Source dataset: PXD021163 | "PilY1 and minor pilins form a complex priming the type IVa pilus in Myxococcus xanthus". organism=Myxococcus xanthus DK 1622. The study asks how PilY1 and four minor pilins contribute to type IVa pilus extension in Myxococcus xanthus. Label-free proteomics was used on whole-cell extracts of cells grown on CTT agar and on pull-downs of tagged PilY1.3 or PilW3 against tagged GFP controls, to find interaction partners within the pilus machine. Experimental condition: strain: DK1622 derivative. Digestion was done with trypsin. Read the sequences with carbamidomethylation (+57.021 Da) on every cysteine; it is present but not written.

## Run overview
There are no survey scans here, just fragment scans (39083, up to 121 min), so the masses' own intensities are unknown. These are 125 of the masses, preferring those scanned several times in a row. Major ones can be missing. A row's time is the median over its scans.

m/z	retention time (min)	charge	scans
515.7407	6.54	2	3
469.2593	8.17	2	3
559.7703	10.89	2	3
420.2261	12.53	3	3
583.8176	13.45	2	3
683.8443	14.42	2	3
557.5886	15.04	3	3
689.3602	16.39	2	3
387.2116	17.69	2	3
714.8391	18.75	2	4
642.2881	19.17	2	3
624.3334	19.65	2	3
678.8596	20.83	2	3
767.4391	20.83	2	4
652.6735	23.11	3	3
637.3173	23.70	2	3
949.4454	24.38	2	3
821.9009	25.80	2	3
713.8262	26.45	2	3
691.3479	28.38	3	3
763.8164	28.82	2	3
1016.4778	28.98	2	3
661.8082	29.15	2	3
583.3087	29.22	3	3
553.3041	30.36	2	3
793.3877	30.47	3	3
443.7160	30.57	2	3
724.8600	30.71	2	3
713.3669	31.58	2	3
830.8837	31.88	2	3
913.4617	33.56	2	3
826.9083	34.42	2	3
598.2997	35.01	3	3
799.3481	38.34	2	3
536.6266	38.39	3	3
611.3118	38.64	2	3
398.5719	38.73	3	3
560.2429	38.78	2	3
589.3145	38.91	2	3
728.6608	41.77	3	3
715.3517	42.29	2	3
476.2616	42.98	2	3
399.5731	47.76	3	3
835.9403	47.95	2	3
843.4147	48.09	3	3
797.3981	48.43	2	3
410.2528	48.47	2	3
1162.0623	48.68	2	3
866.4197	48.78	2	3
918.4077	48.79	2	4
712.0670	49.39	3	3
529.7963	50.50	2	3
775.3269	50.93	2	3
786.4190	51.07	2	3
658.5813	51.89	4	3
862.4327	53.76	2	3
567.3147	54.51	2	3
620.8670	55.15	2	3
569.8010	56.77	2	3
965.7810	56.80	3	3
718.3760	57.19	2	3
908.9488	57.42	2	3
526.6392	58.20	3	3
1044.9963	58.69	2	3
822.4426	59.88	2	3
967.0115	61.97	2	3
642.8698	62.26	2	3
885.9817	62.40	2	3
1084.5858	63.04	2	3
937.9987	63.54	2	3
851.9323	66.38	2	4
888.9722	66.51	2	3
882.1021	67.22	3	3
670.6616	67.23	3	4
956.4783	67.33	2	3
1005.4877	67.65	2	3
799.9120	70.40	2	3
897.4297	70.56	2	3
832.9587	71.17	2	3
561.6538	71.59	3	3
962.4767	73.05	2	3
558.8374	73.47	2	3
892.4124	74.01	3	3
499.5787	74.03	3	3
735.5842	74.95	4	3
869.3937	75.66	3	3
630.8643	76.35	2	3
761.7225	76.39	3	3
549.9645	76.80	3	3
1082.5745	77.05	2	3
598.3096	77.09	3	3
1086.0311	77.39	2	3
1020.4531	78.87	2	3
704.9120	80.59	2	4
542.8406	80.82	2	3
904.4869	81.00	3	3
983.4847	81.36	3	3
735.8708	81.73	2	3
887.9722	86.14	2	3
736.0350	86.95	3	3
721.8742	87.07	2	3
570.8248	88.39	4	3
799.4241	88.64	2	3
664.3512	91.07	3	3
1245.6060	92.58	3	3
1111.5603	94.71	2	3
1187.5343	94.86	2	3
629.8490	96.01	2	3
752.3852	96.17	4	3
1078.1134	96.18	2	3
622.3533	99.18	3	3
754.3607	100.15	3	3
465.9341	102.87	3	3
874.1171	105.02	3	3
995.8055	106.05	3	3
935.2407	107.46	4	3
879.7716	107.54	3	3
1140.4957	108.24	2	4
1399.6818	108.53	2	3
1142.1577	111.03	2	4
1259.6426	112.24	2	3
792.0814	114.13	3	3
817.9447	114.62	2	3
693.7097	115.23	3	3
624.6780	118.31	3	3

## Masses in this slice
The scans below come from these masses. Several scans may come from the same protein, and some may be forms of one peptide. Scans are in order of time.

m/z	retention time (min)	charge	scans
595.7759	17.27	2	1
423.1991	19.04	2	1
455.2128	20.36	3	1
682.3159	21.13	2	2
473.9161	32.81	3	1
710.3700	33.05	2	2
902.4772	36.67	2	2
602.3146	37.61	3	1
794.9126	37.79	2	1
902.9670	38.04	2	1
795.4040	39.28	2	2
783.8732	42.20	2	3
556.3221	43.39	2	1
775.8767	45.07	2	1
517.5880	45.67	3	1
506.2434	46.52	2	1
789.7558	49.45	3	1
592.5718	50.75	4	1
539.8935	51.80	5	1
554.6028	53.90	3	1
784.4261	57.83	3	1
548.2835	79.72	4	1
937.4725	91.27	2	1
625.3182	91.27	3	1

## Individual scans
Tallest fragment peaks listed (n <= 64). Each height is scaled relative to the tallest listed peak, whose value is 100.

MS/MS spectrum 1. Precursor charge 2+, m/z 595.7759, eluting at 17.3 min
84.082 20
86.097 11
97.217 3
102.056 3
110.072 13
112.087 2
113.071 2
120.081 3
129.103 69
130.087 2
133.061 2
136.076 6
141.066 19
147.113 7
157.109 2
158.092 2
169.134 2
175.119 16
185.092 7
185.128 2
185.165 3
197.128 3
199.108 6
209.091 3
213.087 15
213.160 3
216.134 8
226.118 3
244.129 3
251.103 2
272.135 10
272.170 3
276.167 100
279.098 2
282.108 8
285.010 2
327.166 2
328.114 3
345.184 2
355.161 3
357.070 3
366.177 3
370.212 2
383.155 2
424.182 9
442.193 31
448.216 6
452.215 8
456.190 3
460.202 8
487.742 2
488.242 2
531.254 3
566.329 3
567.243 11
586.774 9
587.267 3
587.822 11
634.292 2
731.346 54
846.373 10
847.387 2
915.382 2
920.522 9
Shortlist:
#1 ESKDPWGN(deam)TR: 99%
Protein: YceI-like family protein (MXAN_5877, Q1D009)
Annotation: 276.167 y2, 731.346 y6, 442.193 b4-H2O, 84.082 immonium K-NH3, 175.119 y1, 213.087 int DP, 846.373 y7, 586.774 p-H2O^2, 216.134 int SK, 460.202 b4, 185.092 int DP-CO, 448.216 y4, 366.177 y6^2, 244.129 int KD, 587.267 p-NH3^2, 456.190 int DPWG, 531.254 y9^2, 102.056 a1, 488.242 y8^2 13C, 915.382 b8, 487.742 y8^2, 157.109 y1-H2O, 634.292 y5, 327.166 b3-H2O, 158.092 y1-NH3, 112.087 immonium R-NH3

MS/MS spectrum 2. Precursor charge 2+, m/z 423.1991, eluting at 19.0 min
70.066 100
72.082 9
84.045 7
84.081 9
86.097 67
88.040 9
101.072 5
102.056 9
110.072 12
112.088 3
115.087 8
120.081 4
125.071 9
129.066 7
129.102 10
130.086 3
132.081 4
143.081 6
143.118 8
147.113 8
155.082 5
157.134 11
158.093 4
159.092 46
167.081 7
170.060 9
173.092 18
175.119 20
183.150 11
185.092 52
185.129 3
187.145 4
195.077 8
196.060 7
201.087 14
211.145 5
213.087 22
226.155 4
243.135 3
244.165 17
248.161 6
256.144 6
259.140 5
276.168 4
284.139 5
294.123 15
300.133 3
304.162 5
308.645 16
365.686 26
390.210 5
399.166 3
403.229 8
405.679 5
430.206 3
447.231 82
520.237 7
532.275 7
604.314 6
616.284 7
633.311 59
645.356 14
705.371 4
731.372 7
Shortlist:
#1 DPWGNTR: 99%
Protein: YceI-like family protein (MXAN_5877, Q1D009)
Annotation: 70.066 immonium P, 447.231 y4, 633.311 y5, 185.092 a2, 159.092 immonium W, 365.686 y6^2, 213.087 b2, 175.119 y1, 308.645 y5-NH3^2, 88.040 a1, 195.077 b2-H2O, 616.284 y5-NH3, 256.144 int PW-CO, 390.210 y3, 259.140 y2-NH3, 284.139 int PW, 158.093 y1-NH3, 276.168 y2, 112.088 immonium R-NH3, 430.206 y4-NH3, 399.166 b3

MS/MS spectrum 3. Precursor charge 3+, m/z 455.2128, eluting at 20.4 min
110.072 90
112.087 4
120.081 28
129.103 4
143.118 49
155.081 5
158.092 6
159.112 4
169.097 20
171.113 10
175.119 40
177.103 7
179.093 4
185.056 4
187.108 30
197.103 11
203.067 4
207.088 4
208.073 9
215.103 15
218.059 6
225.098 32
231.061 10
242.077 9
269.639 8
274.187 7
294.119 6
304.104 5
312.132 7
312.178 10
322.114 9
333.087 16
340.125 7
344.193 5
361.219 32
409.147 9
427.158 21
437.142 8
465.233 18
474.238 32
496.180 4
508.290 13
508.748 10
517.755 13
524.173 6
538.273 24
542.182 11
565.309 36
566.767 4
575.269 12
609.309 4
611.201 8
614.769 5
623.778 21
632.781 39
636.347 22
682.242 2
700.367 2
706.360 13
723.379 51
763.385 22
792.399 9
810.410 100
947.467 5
Shortlist:
#1 VDDSHSSAGFSVR: 99%
Protein: YceI-like family protein (MXAN_5877, Q1D009)
Annotation: 810.410 y8, 110.072 immonium H, 723.379 y7, 175.119 y1, 632.781 y12^2, 565.309 y5, 225.098 int SH, 474.238 y9^2, 361.219 y3, 187.108 a2, 120.081 immonium F, 636.347 y6, 623.778 y12-H2O^2, 427.158 int DSHS, 465.233 y9-H2O^2, 215.103 b2, 508.290 y4, 517.755 y10^2, 575.269 y11^2, 197.103 int SH-CO, 231.061 int DD, 508.748 y10-H2O^2, 322.114 int DSH-H2O, 792.399 y8-H2O, 312.132 int SHS, 340.125 int DSH, 274.187 y2, 294.119 int SHS-H2O, 158.092 y1-NH3, 344.193 y3-NH3, 947.467 y9, 112.087 immonium R-NH3, 203.067 int DS, 207.088 int SH-H2O, 185.056 int DS-H2O

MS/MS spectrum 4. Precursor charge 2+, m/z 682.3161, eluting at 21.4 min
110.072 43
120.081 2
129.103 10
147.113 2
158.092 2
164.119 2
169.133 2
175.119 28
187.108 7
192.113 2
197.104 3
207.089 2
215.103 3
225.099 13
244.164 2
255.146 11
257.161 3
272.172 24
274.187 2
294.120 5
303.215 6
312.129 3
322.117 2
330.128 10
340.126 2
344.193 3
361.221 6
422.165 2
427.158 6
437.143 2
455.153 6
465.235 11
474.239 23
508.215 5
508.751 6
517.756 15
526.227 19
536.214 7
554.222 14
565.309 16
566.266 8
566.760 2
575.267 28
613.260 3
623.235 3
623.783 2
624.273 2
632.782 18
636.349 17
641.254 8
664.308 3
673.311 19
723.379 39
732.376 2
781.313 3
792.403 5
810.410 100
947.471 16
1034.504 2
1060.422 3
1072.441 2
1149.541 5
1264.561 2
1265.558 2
The same neutral mass as scan 3, at another charge. Shared peaks include scan 3's y6, y7, y8, y9, y9^2, y10^2, y11^2 and y12^2.
Shortlist:
#1 VDDSHSSAGFSVR: 99%
Protein: YceI-like family protein (MXAN_5877, Q1D009)
Annotation: 810.410 y8, 110.072 immonium H, 723.379 y7, 575.267 y11^2, 175.119 y1, 474.239 y9^2, 526.227 a5, 673.311 p-H2O^2, 632.782 y12^2, 636.349 y6, 565.309 y5, 947.471 y9, 517.756 y10^2, 554.222 b5, 225.099 int SH, 465.235 y9-H2O^2, 330.128 b3, 566.266 y11-H2O^2, 641.254 b6, 187.108 a2, 536.214 b5-H2O, 508.751 y10-H2O^2, 427.158 int DSHS, 361.221 y3, 455.153 int DDSH, 792.403 y8-H2O, 1149.541 y11, 197.104 int SH-CO, 312.129 b6-H2O^2, 344.193 y3-NH3, 257.161 y2-NH3, 781.313 b8-H2O, 215.103 b2, 613.260 a6, 623.235 b6-H2O, 1034.504 y10, 624.273 y12-NH3^2, 623.783 y12-H2O^2, 566.760 y11-NH3^2, 1072.441 b11-H2O, 1265.558 y12 13C, 322.117 int DSH-H2O, 1264.561 y12, 340.126 int DSH, 120.081 immonium F, 158.092 y1-NH3, 207.089 int SH-H2O, 274.187 y2

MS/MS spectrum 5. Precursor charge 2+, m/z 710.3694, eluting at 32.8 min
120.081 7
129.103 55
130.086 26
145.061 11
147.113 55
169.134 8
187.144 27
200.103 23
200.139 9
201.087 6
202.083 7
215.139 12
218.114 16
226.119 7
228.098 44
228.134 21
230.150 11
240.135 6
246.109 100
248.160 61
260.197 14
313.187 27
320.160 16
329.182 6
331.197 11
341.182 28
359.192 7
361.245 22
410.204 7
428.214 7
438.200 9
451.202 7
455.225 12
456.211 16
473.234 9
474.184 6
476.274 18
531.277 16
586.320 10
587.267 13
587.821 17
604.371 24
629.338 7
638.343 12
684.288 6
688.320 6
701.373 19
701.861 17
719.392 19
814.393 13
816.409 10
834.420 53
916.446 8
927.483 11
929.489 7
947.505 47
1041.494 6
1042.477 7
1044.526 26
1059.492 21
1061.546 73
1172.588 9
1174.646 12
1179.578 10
Shortlist:
#1 SGTLNLDDKDITK: 99%
Protein: YceI-like family protein (MXAN_5877, Q1D009)
Annotation: 246.109 b3, 1061.546 y9, 248.160 y2, 147.113 y1, 129.103 y1-H2O, 834.420 y7, 947.505 y8, 228.098 b3-H2O, 341.182 b4-H2O, 187.144 int TL-CO, 130.086 y1-NH3, 1044.526 y9-NH3, 604.371 y5, 361.245 y3, 1059.492 b10, 228.134 int LN, 719.392 y6, 476.274 y4, 701.861 p-NH3^2, 587.821 y10^2, 456.211 b5-NH3, 218.114 a3, 531.277 y9^2, 638.343 y11^2, 455.225 b5-H2O, 215.139 int TL, 230.150 y2-H2O, 331.197 a4, 145.061 b2, 816.409 y7-H2O, 586.320 b6, 473.234 b5, 200.139 int LN-CO, 1172.588 b11, 359.192 b4, 1042.477 b10-NH3, 629.338 y11-H2O^2, 929.489 y8-H2O, 474.184 int DDKD, 329.182 int TLN, 1041.494 b10-H2O

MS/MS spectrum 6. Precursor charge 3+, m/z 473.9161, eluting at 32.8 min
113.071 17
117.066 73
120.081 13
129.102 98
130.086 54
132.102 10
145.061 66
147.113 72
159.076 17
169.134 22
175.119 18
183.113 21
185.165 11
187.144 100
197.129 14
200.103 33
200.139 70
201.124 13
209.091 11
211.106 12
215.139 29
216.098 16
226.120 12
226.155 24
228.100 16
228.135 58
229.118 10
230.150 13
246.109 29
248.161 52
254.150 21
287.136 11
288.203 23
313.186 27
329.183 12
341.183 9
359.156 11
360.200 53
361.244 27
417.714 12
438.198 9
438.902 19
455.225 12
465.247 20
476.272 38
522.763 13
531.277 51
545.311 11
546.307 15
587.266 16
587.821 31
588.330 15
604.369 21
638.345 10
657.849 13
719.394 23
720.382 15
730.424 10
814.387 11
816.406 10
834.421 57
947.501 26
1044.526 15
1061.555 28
The same neutral mass as scan 5, in a different charge state and at about the same time. Recurring here: that scan's y5, y6, y7, y8, y9, y9^2, y10^2 and y11^2.
Shortlist:
#1 SGTLNLDDKDITK: 99%
Protein: YceI-like family protein (MXAN_5877, Q1D009)
Annotation: 187.144 int TL-CO, 129.102 y1-H2O, 117.066 a2, 147.113 y1, 200.139 int LN-CO, 145.061 b2, 228.135 int LN, 834.421 y7, 130.086 y1-NH3, 360.200 y6^2, 248.161 y2, 531.277 y9^2, 476.272 y4, 587.821 y10^2, 246.109 b3, 215.139 int TL, 1061.555 y9, 361.244 y3, 947.501 y8, 719.394 y6, 604.369 y5, 465.247 y8-H2O^2, 159.076 int GT, 228.100 b3-H2O, 1044.526 y9-NH3, 197.129 int TL-H2O, 230.150 y2-H2O, 522.763 y9-NH3^2, 201.124 int LD-CO, 657.849 y12-H2O^2, 455.225 b5-H2O, 417.714 y7^2, 329.183 int TLN, 359.156 int DDK, 229.118 int LD, 816.406 y7-H2O, 638.345 y11^2, 341.183 b4-H2O

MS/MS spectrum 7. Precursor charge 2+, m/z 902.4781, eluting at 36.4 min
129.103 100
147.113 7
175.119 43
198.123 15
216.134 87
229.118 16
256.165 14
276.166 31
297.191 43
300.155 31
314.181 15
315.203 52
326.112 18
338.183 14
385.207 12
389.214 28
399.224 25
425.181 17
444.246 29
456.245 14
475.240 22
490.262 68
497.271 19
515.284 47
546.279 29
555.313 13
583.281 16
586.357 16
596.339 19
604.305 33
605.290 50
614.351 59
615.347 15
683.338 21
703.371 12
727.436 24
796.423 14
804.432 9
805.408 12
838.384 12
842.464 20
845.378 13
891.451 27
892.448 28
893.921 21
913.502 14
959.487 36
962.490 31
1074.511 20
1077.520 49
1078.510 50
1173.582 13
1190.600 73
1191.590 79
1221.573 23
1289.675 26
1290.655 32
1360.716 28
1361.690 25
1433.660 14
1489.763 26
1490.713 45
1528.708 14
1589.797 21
Shortlist:
#1 SKVEAVLDASTVNTGNAK: 99%
Protein: YceI-like family protein (MXAN_5877, Q1D009)
Annotation: 129.103 y1-H2O, 216.134 b2, 1190.600 y12, 490.262 y5, 614.351 b6, 315.203 b3, 1077.520 y11, 515.284 b5, 297.191 b3-H2O, 604.305 y6, 962.490 y10, 300.155 int VEA, 444.246 b4, 892.448 y9 13C, 389.214 y4, 1360.716 y14, 891.451 y9, 1489.763 y15, 1289.675 y13, 399.224 int VEAV, 727.436 b7, 842.464 b8, 596.339 b6-H2O, 497.271 b5-H2O, 586.357 a6, 229.118 int VE, 198.123 b2-H2O, 913.502 b9, 1173.582 y12-NH3, 703.371 y7, 804.432 y8, 147.113 y1
Probable co-eluting peptide: KGQGPDFDYLHAHYR, charge 2, m/z 902.43; its peaks: 175.119 y1, 314.181 b3, 338.183 y2, 475.240 y3, 546.279 y4, 583.281 b6, 683.338 y5, 796.423 y6, 845.378 b8, 959.487 y7, 1074.511 y8, 1221.573 y9, 1433.660 y11

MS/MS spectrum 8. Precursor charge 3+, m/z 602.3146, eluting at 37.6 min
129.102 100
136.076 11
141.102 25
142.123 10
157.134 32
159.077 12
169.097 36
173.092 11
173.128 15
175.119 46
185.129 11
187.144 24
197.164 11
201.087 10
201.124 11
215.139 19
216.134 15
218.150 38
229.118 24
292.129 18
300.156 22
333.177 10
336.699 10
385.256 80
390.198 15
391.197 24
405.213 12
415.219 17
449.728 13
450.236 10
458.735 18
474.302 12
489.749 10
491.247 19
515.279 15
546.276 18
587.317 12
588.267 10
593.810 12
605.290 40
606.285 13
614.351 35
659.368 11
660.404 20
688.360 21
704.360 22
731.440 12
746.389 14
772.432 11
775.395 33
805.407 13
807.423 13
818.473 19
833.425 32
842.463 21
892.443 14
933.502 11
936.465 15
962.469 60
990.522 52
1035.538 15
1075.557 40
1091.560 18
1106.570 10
Against scan 7, the neutral mass is about 0.98 Da heavier. Recurring here: scan 7's b2, b5, b6 and b8. Shifted by that mass: scan 7's y4 to 390.198, y5 to 491.247, y6 to 605.290, y7 to 704.360, y8 to 805.407.
Shortlist:
#1 SKVEAVLDASTVNTGN(deam)AK: 99%
Protein: YceI-like family protein (MXAN_5877, Q1D009)
Annotation: 129.102 y1-H2O, 605.290 y6, 218.150 y2, 614.351 b6, 704.360 y7, 300.156 int VEA, 842.463 b8, 491.247 y5, 515.279 b5, 390.198 y4, 216.134 b2, 892.443 y9, 805.407 y8, 201.124 y2-NH3, 333.177 y3, 588.267 y6-NH3

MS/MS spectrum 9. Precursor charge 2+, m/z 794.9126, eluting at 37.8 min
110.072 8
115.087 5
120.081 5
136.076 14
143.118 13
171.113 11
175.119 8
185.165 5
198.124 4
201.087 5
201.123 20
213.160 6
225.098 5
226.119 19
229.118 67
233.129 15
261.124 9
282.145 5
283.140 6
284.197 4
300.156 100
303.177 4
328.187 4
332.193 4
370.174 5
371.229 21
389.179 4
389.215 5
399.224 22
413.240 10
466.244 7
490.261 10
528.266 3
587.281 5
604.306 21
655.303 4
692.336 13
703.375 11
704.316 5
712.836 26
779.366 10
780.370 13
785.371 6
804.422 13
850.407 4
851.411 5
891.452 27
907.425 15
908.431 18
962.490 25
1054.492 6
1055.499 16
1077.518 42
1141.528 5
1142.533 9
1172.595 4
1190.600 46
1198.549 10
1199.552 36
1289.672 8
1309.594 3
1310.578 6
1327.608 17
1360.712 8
Relative to scan 7, the neutral mass is about 215.13 Da lighter. Recurring here: scan 7's y7, y8, y9, y10, y11, y12, y13 and y14. Shifted by that mass: scan 7's b4 to 229.118 (b2 here), b5 to 300.156 (b3 here), b6 to 399.224 (b4 here).
Shortlist:
#1 VEAVLDASTVNTGNAK: 99%
Protein: YceI-like family protein (MXAN_5877, Q1D009)
Annotation: 300.156 b3, 229.118 b2, 1190.600 y12, 1077.518 y11, 891.452 y9, 962.490 y10, 399.224 b4, 604.306 y6, 371.229 a4, 201.123 a2, 804.422 y8, 143.118 int AV-CO, 171.113 int AV, 703.375 y7, 490.261 y5, 413.240 int EAVL, 1289.672 y13, 1360.712 y14, 213.160 int VL, 201.087 int EA, 587.281 y6-NH3, 185.165 int VL-CO, 282.145 b3-H2O, 389.215 y4, 332.193 y3, 284.197 int AVL, 1172.595 y12-H2O, 328.187 int VLD

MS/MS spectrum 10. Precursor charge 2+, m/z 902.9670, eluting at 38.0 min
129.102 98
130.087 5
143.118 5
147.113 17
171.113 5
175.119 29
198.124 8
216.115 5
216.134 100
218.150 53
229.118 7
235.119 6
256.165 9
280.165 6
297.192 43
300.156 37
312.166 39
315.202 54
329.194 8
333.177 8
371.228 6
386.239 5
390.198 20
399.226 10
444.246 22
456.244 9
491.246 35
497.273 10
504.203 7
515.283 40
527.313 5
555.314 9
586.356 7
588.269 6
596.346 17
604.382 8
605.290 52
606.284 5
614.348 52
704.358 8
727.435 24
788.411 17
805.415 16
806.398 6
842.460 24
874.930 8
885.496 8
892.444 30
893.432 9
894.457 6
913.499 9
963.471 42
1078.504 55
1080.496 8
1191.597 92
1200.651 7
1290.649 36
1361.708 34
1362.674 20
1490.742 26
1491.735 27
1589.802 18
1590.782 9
The same neutral mass as scan 8, at another charge and at about the same time. The peaks in common include scan 8's y2, y3, y4, y5, y6, y7, y8 and y9.
Shortlist:
#1 SKVEAVLDASTVNTGN(deam)AK: 99%
Protein: YceI-like family protein (MXAN_5877, Q1D009)
Annotation: 216.134 b2, 129.102 y1-H2O, 1191.597 y12, 1078.504 y11, 315.202 b3, 218.150 y2, 605.290 y6, 614.348 b6, 297.192 b3-H2O, 963.471 y10, 515.283 b5, 300.156 int VEA, 1290.649 y13, 491.246 y5, 892.444 y9, 1491.735 y15 13C, 1490.742 y15, 727.435 b7, 842.460 b8, 444.246 b4, 390.198 y4, 1589.802 y16, 147.113 y1, 596.346 b6-H2O, 805.415 y8, 497.273 b5-H2O, 399.226 int VEAV, 913.499 b9, 704.358 y7, 333.177 y3, 198.124 b2-H2O, 1200.651 b12, 229.118 int VE, 586.356 a6, 588.269 y6-NH3, 894.457 p-NH3^2, 130.087 y1-NH3, 171.113 int AV, 143.118 int AV-CO

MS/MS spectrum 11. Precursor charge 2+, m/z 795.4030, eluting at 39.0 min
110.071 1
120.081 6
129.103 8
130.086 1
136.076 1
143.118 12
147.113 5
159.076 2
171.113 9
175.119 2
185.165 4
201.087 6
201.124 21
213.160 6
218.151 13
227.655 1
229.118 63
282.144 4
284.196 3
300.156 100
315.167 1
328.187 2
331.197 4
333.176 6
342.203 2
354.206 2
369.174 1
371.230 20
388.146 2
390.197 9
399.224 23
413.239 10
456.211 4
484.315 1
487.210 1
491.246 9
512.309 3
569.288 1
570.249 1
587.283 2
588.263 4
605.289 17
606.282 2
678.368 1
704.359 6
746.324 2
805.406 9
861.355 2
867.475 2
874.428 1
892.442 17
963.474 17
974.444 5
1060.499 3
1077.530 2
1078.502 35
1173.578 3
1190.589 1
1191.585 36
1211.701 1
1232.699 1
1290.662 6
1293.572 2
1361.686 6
Relative to scan 9, the neutral mass is about 0.98 Da heavier. Recurring here: scan 9's b2, b3 and b4. Shifted by that mass: scan 9's y3 to 333.176, y4 to 390.197, y5 to 491.246, y6 to 605.289, y7 to 704.359.
Shortlist:
#1 VEAVLDASTVNTGN(deam)AK: 99%
Protein: YceI-like family protein (MXAN_5877, Q1D009)
Annotation: 300.156 b3, 229.118 b2, 1191.585 y12, 1078.502 y11, 399.224 b4, 201.124 a2, 371.230 a4, 892.442 y9, 963.474 y10, 605.289 y6, 218.151 y2, 143.118 int AV-CO, 413.239 int EAVL, 171.113 int AV, 491.246 y5, 390.197 y4, 805.406 y8, 129.103 y1-H2O, 1290.662 y13, 704.359 y7, 201.087 int EA, 333.176 y3, 213.160 int VL, 1361.686 y14, 147.113 y1, 588.263 y6-NH3, 282.144 b3-H2O, 185.165 int VL-CO, 1173.578 y12-H2O, 512.309 b5, 284.196 int AVL, 1060.499 y11-H2O, 587.283 y6-H2O, 388.146 int NTGN(deam), 159.076 int AS, 328.187 int VLD, 874.428 y9-H2O, 130.086 y1-NH3, 315.167 y3-H2O, 484.315 a5

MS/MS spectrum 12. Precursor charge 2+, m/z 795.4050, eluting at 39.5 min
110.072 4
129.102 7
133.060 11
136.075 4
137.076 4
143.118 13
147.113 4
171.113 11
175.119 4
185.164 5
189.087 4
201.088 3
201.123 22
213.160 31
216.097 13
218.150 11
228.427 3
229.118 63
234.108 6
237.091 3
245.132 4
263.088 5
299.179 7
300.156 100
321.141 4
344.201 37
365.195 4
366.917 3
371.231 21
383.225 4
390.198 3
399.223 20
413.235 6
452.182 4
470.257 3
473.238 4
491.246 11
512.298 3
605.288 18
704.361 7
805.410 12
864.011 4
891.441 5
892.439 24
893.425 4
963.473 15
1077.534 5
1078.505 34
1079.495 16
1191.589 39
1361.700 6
The same precursor as scan 11. Recurring here: that scan's y6, y7, y8, y9, y10, y11, y12 and y14.
Shortlist:
#1 VEAVLDASTVNTGN(deam)AK: 98%
Protein: YceI-like family protein (MXAN_5877, Q1D009)
Annotation: 300.156 b3, 229.118 b2, 1191.589 y12, 1078.505 y11, 213.160 int VL, 892.439 y9, 201.123 a2, 371.231 a4, 399.223 b4, 605.288 y6, 963.473 y10, 216.097 int NT, 143.118 int AV-CO, 805.410 y8, 218.150 y2, 171.113 int AV, 491.246 y5, 704.361 y7, 129.102 y1-H2O, 1361.700 y14, 185.164 int VL-CO, 189.087 int ST, 147.113 y1, 473.238 y5-H2O, 390.198 y4, 201.088 int EA

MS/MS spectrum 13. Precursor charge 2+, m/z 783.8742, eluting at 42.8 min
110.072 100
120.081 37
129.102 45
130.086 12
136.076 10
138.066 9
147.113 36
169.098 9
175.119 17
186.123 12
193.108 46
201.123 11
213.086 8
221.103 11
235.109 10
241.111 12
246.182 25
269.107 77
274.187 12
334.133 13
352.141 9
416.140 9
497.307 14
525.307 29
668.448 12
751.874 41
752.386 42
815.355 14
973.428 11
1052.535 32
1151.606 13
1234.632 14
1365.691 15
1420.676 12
Shortlist:
#1 HMM(ox)VSNVTGSFNVK: 99%
Protein: YceI-like family protein (MXAN_5877, Q1D009)
Annotation: 110.072 immonium H, 269.107 b2, 129.102 y1-H2O, 752.386 y7, 751.874 p-CH4SO^2, 120.081 immonium F, 147.113 y1, 1052.535 y10, 246.182 y2, 1365.691 y13-CH4SO, 815.355 b7, 1151.606 y11, 241.111 a2, 130.086 y1-NH3, 201.123 int VT, 973.428 b9, 235.109 int SF, 352.141 b3-CH4SO, 416.140 b3

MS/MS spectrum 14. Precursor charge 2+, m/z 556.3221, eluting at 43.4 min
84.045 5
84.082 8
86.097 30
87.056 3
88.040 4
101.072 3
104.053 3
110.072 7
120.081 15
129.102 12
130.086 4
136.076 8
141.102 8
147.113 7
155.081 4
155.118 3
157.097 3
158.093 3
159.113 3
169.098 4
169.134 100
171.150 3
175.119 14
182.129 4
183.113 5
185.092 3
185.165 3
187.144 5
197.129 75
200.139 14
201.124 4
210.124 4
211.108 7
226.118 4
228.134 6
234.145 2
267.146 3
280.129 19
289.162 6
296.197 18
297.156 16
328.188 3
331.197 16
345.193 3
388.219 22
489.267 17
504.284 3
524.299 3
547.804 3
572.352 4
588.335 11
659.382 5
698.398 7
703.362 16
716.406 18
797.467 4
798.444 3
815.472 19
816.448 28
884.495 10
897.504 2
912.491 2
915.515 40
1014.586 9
Shortlist:
#1 PVVLDVTGPSK: 99%
Protein: YceI-like family protein (MXAN_5877, Q1D009)
Annotation: 169.134 a2, 197.129 b2, 915.515 y9, 86.097 immonium L/I, 816.448 y8, 388.219 y4, 296.197 b3, 489.267 y5, 331.197 y3, 703.362 y7, 129.102 y1-H2O, 588.335 y6, 1014.586 y10, 84.082 immonium K-NH3, 147.113 y1, 183.113 int VT-H2O, 130.086 y1-NH3, 88.040 immonium D, 201.124 int VT, 155.081 int GP, 547.804 p-NH3^2, 328.188 int VLD, 185.092 int PS, 157.097 int PS-CO, 234.145 y2, 897.504 y9-H2O

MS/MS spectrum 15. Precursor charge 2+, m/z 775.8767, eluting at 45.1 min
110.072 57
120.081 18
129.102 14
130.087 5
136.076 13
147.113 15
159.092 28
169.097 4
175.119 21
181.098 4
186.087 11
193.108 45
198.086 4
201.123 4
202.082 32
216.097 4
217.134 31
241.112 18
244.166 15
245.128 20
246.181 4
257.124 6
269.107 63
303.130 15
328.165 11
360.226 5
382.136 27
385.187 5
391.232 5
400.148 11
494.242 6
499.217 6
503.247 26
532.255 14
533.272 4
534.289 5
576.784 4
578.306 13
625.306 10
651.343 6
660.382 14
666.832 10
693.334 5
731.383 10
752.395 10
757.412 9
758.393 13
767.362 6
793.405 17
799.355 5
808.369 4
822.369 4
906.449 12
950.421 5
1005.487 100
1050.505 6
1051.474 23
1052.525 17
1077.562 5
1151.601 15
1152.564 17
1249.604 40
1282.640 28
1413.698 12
Relative to scan 13, the neutral mass is about 15.99 Da lighter. The peaks in common include scan 13's b2, y1, y2, y7, y10 and y11. Shifted by that mass: scan 13's b3 to 400.148, b7 to 799.355.
Shortlist:
#1 HMMVSNVTGSFNVK: 99%
Protein: YceI-like family protein (MXAN_5877, Q1D009)
Annotation: 269.107 b2, 110.072 immonium H, 1282.640 y12, 382.136 b3-H2O, 120.081 immonium F, 241.112 a2, 1052.525 y10, 1151.601 y11, 147.113 y1, 129.102 y1-H2O, 1413.698 y13, 400.148 b3, 752.395 y7, 767.362 p-NH3^2, 651.343 y6, 499.217 b4, 130.087 y1-NH3, 799.355 b7, 360.226 y3, 246.181 y2

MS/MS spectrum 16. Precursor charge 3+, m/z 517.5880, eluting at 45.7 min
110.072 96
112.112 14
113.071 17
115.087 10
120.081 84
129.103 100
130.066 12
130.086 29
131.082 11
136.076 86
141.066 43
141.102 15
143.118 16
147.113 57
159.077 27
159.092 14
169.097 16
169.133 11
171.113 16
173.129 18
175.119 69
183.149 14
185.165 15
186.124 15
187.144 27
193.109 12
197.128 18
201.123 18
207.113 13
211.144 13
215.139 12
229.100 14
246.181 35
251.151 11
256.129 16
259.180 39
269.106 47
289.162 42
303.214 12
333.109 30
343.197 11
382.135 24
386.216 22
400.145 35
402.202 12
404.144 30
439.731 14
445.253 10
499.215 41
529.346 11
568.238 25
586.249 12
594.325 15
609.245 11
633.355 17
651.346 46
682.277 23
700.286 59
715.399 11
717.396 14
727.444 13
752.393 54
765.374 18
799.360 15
Same neutral mass as scan 15, in a different charge state. Recurring here: that scan's b2, b3, b4, b7, y1, y2, y6 and y7.
Shortlist:
#1 HMMVSNVTGSFNVK: 99%
Protein: YceI-like family protein (MXAN_5877, Q1D009)
Annotation: 129.103 y1-H2O, 110.072 immonium H, 120.081 immonium F, 700.286 b6, 147.113 y1, 752.393 y7, 269.106 b2, 651.346 y6, 141.066 int TG-H2O, 499.215 b4, 246.181 y2, 400.145 b3, 130.086 y1-NH3, 159.077 int TG, 568.238 b5-H2O, 382.135 b3-H2O, 682.277 b6-H2O, 173.129 int VT-CO, 201.123 int VT, 594.325 y5, 799.360 b7, 586.249 b5, 131.082 int TG-CO, 343.197 y3-NH3

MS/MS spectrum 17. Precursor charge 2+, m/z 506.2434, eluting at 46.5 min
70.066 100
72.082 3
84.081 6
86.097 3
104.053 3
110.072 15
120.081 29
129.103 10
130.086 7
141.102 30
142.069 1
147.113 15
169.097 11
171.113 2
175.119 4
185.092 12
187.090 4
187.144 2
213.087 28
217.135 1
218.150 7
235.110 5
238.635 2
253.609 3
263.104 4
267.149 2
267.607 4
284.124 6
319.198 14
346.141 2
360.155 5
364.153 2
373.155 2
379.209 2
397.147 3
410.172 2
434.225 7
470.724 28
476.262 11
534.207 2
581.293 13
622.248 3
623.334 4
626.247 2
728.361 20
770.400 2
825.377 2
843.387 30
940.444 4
Shortlist:
#1 APDFFDTAK: 99%
Protein: YceI-like family protein (MXAN_5877, Q1D009)
Annotation: 70.066 immonium P, 141.102 a2, 843.387 y7, 120.081 immonium F, 213.087 int PD, 470.724 y8^2, 728.361 y6, 147.113 y1, 319.198 y3, 581.293 y5, 185.092 int PD-CO, 169.097 b2, 129.103 y1-H2O, 218.150 y2, 434.225 y4, 130.086 y1-NH3, 284.124 b3, 84.081 immonium K-NH3, 360.155 int PDF, 263.104 int DF, 940.444 y8, 622.248 int PDFFD, 346.141 int FDT-H2O, 825.377 y7-H2O, 410.172 int DFF, 364.153 int FDT

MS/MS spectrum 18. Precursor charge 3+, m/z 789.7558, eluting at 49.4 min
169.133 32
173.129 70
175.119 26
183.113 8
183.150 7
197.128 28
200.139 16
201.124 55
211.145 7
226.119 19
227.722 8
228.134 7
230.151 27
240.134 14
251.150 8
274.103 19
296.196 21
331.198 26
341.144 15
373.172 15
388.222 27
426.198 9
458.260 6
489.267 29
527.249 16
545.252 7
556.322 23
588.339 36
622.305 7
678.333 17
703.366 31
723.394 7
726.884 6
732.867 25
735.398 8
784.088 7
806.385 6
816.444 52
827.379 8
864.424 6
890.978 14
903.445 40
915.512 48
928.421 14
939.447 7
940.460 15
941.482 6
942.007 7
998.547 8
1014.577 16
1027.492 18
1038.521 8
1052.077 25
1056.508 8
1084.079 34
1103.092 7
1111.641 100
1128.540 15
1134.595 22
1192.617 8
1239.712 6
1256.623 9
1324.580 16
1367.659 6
Against scan 14, the neutral mass is about 1255.62 Da heavier. Shared peaks include that scan's y3, y4, y5, y6, y7, y8, y9 and y10.
Shortlist:
#1 VTGDLTM(ox)HGVTKPVVLDVTGPSK: 99%
Protein: YceI-like family protein (MXAN_5877, Q1D009)
Annotation: 1111.641 y11, 173.129 a2, 201.124 b2, 816.444 y8, 915.512 y9, 588.339 y6, 1084.079 y21^2, 169.133 int PV-CO, 703.366 y7, 489.267 y5, 197.128 int PV, 388.222 y4, 230.151 a3, 331.198 y3, 1052.077 y21-CH4SO^2, 556.322 y11^2, 1134.595 y22^2, 296.196 int PVV, 274.103 int TGD, 1027.492 b10, 1014.577 y10, 373.172 b4, 1128.540 b11, 890.978 y17^2, 928.421 b9, 240.134 b3-H2O, 1256.623 b12, 183.113 b2-H2O, 784.088 p-NH3^3, 458.260 y9^2, 864.424 b9-CH4SO, 1239.712 y12, 726.884 b14^2

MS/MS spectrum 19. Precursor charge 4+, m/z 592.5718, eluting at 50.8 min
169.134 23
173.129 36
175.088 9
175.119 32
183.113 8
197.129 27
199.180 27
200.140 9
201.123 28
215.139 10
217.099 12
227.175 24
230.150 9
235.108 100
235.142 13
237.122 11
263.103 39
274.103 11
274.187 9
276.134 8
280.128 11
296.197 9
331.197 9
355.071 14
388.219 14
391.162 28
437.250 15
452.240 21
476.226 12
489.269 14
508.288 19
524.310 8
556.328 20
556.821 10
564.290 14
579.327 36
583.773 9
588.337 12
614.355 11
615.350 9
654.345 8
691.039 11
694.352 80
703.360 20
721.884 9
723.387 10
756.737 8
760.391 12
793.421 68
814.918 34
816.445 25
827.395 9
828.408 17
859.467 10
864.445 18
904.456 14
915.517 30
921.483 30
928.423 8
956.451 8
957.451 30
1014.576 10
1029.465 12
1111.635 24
Same neutral mass as scan 18, in a different charge state. Shared peaks include that scan's y5, y6, y7, y8, y9, y10, y11 and y11^2.
Shortlist:
#1 VTGDLTM(ox)HGVTKPVVLDVTGPSK: 99%
Protein: YceI-like family protein (MXAN_5877, Q1D009)
Annotation: 173.129 a2, 915.517 y9, 201.123 b2, 816.445 y8, 1111.635 y11, 556.328 y11^2, 703.360 y7, 489.269 y5, 388.219 y4, 588.337 y6, 274.103 int TGD, 1014.576 y10, 230.150 a3, 331.197 y3, 296.197 int PVV, 524.310 int PVVLD, 756.737 y22^3, 183.113 b2-H2O, 928.423 b9

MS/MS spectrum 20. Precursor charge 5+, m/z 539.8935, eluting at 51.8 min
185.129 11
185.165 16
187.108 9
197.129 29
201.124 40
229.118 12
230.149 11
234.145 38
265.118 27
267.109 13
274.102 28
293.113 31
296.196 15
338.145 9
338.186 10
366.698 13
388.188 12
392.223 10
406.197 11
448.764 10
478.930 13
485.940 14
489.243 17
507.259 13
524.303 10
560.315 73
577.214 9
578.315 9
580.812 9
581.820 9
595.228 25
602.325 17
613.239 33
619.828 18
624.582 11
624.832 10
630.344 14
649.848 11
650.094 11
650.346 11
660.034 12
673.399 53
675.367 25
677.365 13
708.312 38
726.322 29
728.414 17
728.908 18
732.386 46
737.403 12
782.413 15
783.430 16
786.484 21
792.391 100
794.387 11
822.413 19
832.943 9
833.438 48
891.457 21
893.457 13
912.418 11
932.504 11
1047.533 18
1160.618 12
Shortlist:
#1 VTGDLTMHGVTKPVVLDVTGPSKESK: 99%
Protein: YceI-like family protein (MXAN_5877, Q1D009)
Annotation: 833.438 y8, 732.386 y7, 201.124 b2, 234.145 y2, 274.102 int TGD, 675.367 y6, 1047.533 y10, 728.414 y14^2, 296.196 int PVV, 485.940 y14^3, 630.344 y12^2, 366.698 y7^2, 737.403 y21^3, 1160.618 y11, 660.034 y19^3, 230.149 a3, 912.418 b9, 932.504 y9, 338.186 y6^2, 578.315 y5, 580.812 y11^2

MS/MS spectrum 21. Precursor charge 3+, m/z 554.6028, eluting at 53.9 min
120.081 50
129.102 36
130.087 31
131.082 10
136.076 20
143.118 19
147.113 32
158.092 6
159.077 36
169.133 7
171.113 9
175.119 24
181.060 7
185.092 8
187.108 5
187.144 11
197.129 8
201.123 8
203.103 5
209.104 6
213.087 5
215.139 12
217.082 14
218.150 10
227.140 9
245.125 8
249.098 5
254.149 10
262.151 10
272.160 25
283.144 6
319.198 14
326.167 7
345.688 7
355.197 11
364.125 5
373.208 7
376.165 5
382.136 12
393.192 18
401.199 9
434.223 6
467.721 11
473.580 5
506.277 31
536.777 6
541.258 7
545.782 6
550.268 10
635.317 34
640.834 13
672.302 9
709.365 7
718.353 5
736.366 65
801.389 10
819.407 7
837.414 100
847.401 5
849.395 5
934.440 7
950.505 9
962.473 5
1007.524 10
Relative to scan 17, this peptide measures about 650.31 Da heavier. The peaks in common include scan 17's y1, y2, y3 and y4. Shifted by that mass: scan 17's b2 to 819.407 (b7 here), b3 to 934.440 (b8 here).
Shortlist:
#1 DEHLRAPDFFDTAK: 99%
Protein: YceI-like family protein (MXAN_5877, Q1D009)
Annotation: 120.081 immonium F, 129.102 y1-H2O, 147.113 y1, 130.087 y1-NH3, 319.198 y3, 217.082 a2, 640.834 y11^2, 382.136 b3, 467.721 b8^2, 801.389 b7-H2O, 218.150 y2, 401.199 b7-H2O^2, 672.302 b11^2, 201.123 y2-NH3, 709.365 y12^2, 326.167 b5^2, 819.407 b7, 934.440 b8, 541.258 b9^2, 209.104 y4-NH3^2, 434.223 y4, 364.125 b3-H2O

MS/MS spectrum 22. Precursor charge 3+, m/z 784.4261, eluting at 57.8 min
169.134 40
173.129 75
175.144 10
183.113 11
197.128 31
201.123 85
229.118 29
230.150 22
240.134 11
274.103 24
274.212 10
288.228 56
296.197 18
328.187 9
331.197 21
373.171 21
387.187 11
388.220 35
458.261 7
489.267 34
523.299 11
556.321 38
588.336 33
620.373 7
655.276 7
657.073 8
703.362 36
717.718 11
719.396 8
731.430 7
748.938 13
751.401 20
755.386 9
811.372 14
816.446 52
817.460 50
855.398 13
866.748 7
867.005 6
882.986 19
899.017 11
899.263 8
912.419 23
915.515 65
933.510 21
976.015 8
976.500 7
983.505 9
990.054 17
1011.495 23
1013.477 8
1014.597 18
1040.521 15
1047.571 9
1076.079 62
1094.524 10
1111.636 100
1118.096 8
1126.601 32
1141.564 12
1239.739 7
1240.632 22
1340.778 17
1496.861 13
Compared with scan 18, the neutral mass is about 15.99 Da lighter. Shared peaks include that scan's y6, y7, y8, y9, y9^2, y11, y11^2 and y12. Moved by the same mass, divided by the ion's charge: scan 18's b9 to 912.419, b10 to 1011.495, b12 to 1240.632, y17^2 to 882.986, y21^2 to 1076.079.
Shortlist:
#1 VTGDLTMHGVTKPVVLDVTGPSK: 99%
Protein: YceI-like family protein (MXAN_5877, Q1D009)
Annotation: 1111.636 y11, 201.123 b2, 173.129 a2, 915.515 y9, 1076.079 y21^2, 816.446 y8, 817.460 y16^2, 169.134 int PV-CO, 556.321 y11^2, 703.362 y7, 388.220 y4, 489.267 y5, 588.336 y6, 1126.601 y22^2, 197.128 int PV, 229.118 int DL, 274.103 int TGD, 912.419 b9, 1011.495 b10, 230.150 a3, 1240.632 b12, 373.171 b4, 331.197 y3, 933.510 y18^2, 751.401 y22^3, 882.986 y17^2, 296.197 int PVV, 1340.778 y13, 990.054 y19^2, 1496.861 y15, 748.938 y15^2, 855.398 b8, 240.134 b3-H2O, 387.187 int TGDL, 717.718 y21^3, 183.113 b2-H2O, 1094.524 b11-H2O, 1047.571 y20^2, 328.187 int VLD, 1118.096 y22-NH3^2, 458.261 y9^2, 1239.739 y12, 620.373 y12^2

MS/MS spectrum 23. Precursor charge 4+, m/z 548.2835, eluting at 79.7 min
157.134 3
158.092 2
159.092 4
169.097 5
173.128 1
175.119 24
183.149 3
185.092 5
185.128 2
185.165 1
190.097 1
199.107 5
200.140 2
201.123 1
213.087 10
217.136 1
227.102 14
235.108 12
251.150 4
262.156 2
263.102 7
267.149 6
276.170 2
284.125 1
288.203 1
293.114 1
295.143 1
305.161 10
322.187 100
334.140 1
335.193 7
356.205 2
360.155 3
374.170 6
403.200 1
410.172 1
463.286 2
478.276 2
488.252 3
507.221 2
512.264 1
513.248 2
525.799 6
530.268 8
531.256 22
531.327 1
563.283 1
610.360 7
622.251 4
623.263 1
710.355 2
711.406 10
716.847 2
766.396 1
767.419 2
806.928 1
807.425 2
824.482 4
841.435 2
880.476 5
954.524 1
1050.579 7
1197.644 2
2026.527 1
Shortlist:
#1 APDFFDTAKFPEITFKSTK: 99%
Protein: YceI-like family protein (MXAN_5877, Q1D009)
Annotation: 711.406 y6, 335.193 y3, 1050.579 y9, 610.360 y5, 525.799 y9^2, 880.476 y15^2, 169.097 b2, 159.092 y3-H2O^2, 824.482 y7, 463.286 y4, 356.205 y6^2, 1197.644 y10, 807.425 y14^2 13C, 284.125 b3, 806.928 y14^2

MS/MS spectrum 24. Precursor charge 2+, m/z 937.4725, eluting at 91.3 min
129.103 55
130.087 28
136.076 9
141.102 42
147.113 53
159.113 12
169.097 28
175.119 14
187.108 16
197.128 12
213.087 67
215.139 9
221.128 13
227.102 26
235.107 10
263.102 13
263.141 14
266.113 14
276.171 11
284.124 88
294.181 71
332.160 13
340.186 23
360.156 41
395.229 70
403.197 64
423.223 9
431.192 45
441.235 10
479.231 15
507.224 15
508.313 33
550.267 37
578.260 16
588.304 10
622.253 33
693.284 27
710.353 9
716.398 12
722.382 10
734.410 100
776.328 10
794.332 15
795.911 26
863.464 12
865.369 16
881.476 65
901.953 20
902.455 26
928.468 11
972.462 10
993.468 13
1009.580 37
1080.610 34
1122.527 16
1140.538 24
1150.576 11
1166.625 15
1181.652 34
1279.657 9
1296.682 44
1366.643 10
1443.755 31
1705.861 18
Compared with scan 23, this peptide measures about 316.17 Da lighter. Shared peaks include scan 23's b2 and b3. Shifted by that mass: scan 23's y4 to 147.113 (y1 here), y5 to 294.181 (y2 here), y6 to 395.229 (y3 here), y7 to 508.313 (y4 here), y9 to 734.410 (y6 here).
Shortlist:
#1 APDFFDTAKFPEITFK: 99%
Protein: YceI-like family protein (MXAN_5877, Q1D009)
Annotation: 734.410 y6, 284.124 b3, 294.181 y2, 395.229 y3, 213.087 int PD, 881.476 y7, 403.197 a4, 129.103 y1-H2O, 147.113 y1, 431.192 b4, 1296.682 y11, 141.102 a2, 360.156 int PDF, 1009.580 y8, 550.267 a5, 1080.610 y9, 1181.652 y10, 508.313 y4, 622.253 int PDFFD, 1443.755 y12, 169.097 b2, 130.087 y1-NH3, 693.284 b6, 902.455 y15^2 13C, 795.911 y13^2, 227.102 int PE, 1140.538 b10, 340.186 int PEI, 901.953 y15^2, 1705.861 y14, 1122.527 b10-H2O, 865.369 b8, 578.260 b5, 794.332 b7, 507.224 int PDFF, 266.113 b3-H2O, 993.468 b9, 263.102 int DF, 716.398 y6-H2O, 863.464 y7-H2O, 197.128 int IT-H2O, 928.468 p-H2O^2, 276.171 y2-H2O, 1366.643 b12, 776.328 b7-H2O, 588.304 int PEITF, 441.235 int PEIT, 722.382 y12^2, 235.107 int DF-CO, 1279.657 y11-NH3, 215.139 int IT

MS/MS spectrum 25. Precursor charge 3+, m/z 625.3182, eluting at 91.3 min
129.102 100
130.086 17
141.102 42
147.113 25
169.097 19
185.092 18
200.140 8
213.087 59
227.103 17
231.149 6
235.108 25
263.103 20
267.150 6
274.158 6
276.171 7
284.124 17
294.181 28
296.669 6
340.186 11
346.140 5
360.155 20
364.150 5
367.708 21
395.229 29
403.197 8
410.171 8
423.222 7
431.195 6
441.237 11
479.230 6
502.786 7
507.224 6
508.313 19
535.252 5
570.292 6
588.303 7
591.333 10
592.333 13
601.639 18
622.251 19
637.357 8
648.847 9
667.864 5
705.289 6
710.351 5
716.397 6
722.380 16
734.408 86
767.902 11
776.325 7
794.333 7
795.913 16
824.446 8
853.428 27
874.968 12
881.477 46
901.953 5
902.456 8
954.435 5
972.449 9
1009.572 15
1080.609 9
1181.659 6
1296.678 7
The same neutral mass as scan 24, in a different charge state and at about the same time. The peaks in common include scan 24's y7, y8, y9, y10, y11, y12^2, y13^2 and y15^2.
Shortlist:
#1 APDFFDTAKFPEITFK: 99%
Protein: YceI-like family protein (MXAN_5877, Q1D009)
Annotation: 129.102 y1-H2O, 734.408 y6, 213.087 int PD, 881.477 y7, 141.102 a2, 395.229 y3, 294.181 y2, 853.428 y14^2, 147.113 y1, 235.108 int DF-CO, 367.708 y6^2, 360.155 int PDF, 263.103 int DF, 169.097 b2, 622.251 int PDFFD, 508.313 y4, 185.092 int PD-CO, 601.639 y15^3, 227.103 int PE, 284.124 b3, 130.086 y1-NH3, 795.913 y13^2, 722.380 y12^2, 1009.572 y8, 340.186 int PEI, 441.237 y7^2, 591.333 y10^2, 648.847 y11^2, 1080.609 y9, 403.197 a4, 200.140 int AK, 410.171 int DFF, 902.456 y15^2 13C, 637.357 y5, 794.333 b7, 1296.678 y11, 776.325 b7-H2O, 588.303 int PEITF, 276.171 y2-H2O, 716.397 y6-H2O, 431.195 b4, 1181.659 y10, 507.224 int PDFF, 346.140 int FDT-H2O, 901.953 y15^2, 364.150 int FDT

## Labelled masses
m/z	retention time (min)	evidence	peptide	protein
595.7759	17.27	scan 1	ESKDPWGN(deam)TR	YceI-like family protein (Q1D009)
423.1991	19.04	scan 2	DPWGNTR	YceI-like family protein (Q1D009)
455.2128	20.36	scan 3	VDDSHSSAGFSVR	YceI-like family protein (Q1D009)
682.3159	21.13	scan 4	VDDSHSSAGFSVR	YceI-like family protein (Q1D009)
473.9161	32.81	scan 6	SGTLNLDDKDITK	YceI-like family protein (Q1D009)
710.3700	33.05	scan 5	SGTLNLDDKDITK	YceI-like family protein (Q1D009)
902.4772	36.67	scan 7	SKVEAVLDASTVNTGNAK	YceI-like family protein (Q1D009)
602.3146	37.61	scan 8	SKVEAVLDASTVNTGN(deam)AK	YceI-like family protein (Q1D009)
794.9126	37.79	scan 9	VEAVLDASTVNTGNAK	YceI-like family protein (Q1D009)
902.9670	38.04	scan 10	SKVEAVLDASTVNTGN(deam)AK	YceI-like family protein (Q1D009)
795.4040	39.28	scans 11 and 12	VEAVLDASTVNTGN(deam)AK	YceI-like family protein (Q1D009)
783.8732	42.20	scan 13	HMM(ox)VSNVTGSFNVK	YceI-like family protein (Q1D009)
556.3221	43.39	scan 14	PVVLDVTGPSK	YceI-like family protein (Q1D009)
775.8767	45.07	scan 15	HMMVSNVTGSFNVK	YceI-like family protein (Q1D009)
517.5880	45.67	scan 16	HMMVSNVTGSFNVK	YceI-like family protein (Q1D009)
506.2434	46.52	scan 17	APDFFDTAK	YceI-like family protein (Q1D009)
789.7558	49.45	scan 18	VTGDLTM(ox)HGVTKPVVLDVTGPSK	YceI-like family protein (Q1D009)
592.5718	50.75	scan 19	VTGDLTM(ox)HGVTKPVVLDVTGPSK	YceI-like family protein (Q1D009)
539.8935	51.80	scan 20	VTGDLTMHGVTKPVVLDVTGPSKESK	YceI-like family protein (Q1D009)
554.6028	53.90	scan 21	DEHLRAPDFFDTAK	YceI-like family protein (Q1D009)
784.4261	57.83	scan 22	VTGDLTMHGVTKPVVLDVTGPSK	YceI-like family protein (Q1D009)
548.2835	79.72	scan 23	APDFFDTAKFPEITFKSTK	YceI-like family protein (Q1D009)
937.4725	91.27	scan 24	APDFFDTAKFPEITFK	YceI-like family protein (Q1D009)
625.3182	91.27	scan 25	APDFFDTAKFPEITFK	YceI-like family protein (Q1D009)

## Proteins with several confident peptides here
- Scans 1, 2, 3, 4, 5, 6, 7, 8, 9, 10, 11, 12, 13, 14, 15, 16, 17, 18, 19, 20, 21, 22, 23, 24 and 25: 14 peptides of YceI-like family protein (MXAN_5877, Q1D009). These scans cover residues 26-83, 85-108 and 119-151 of its 204 residues.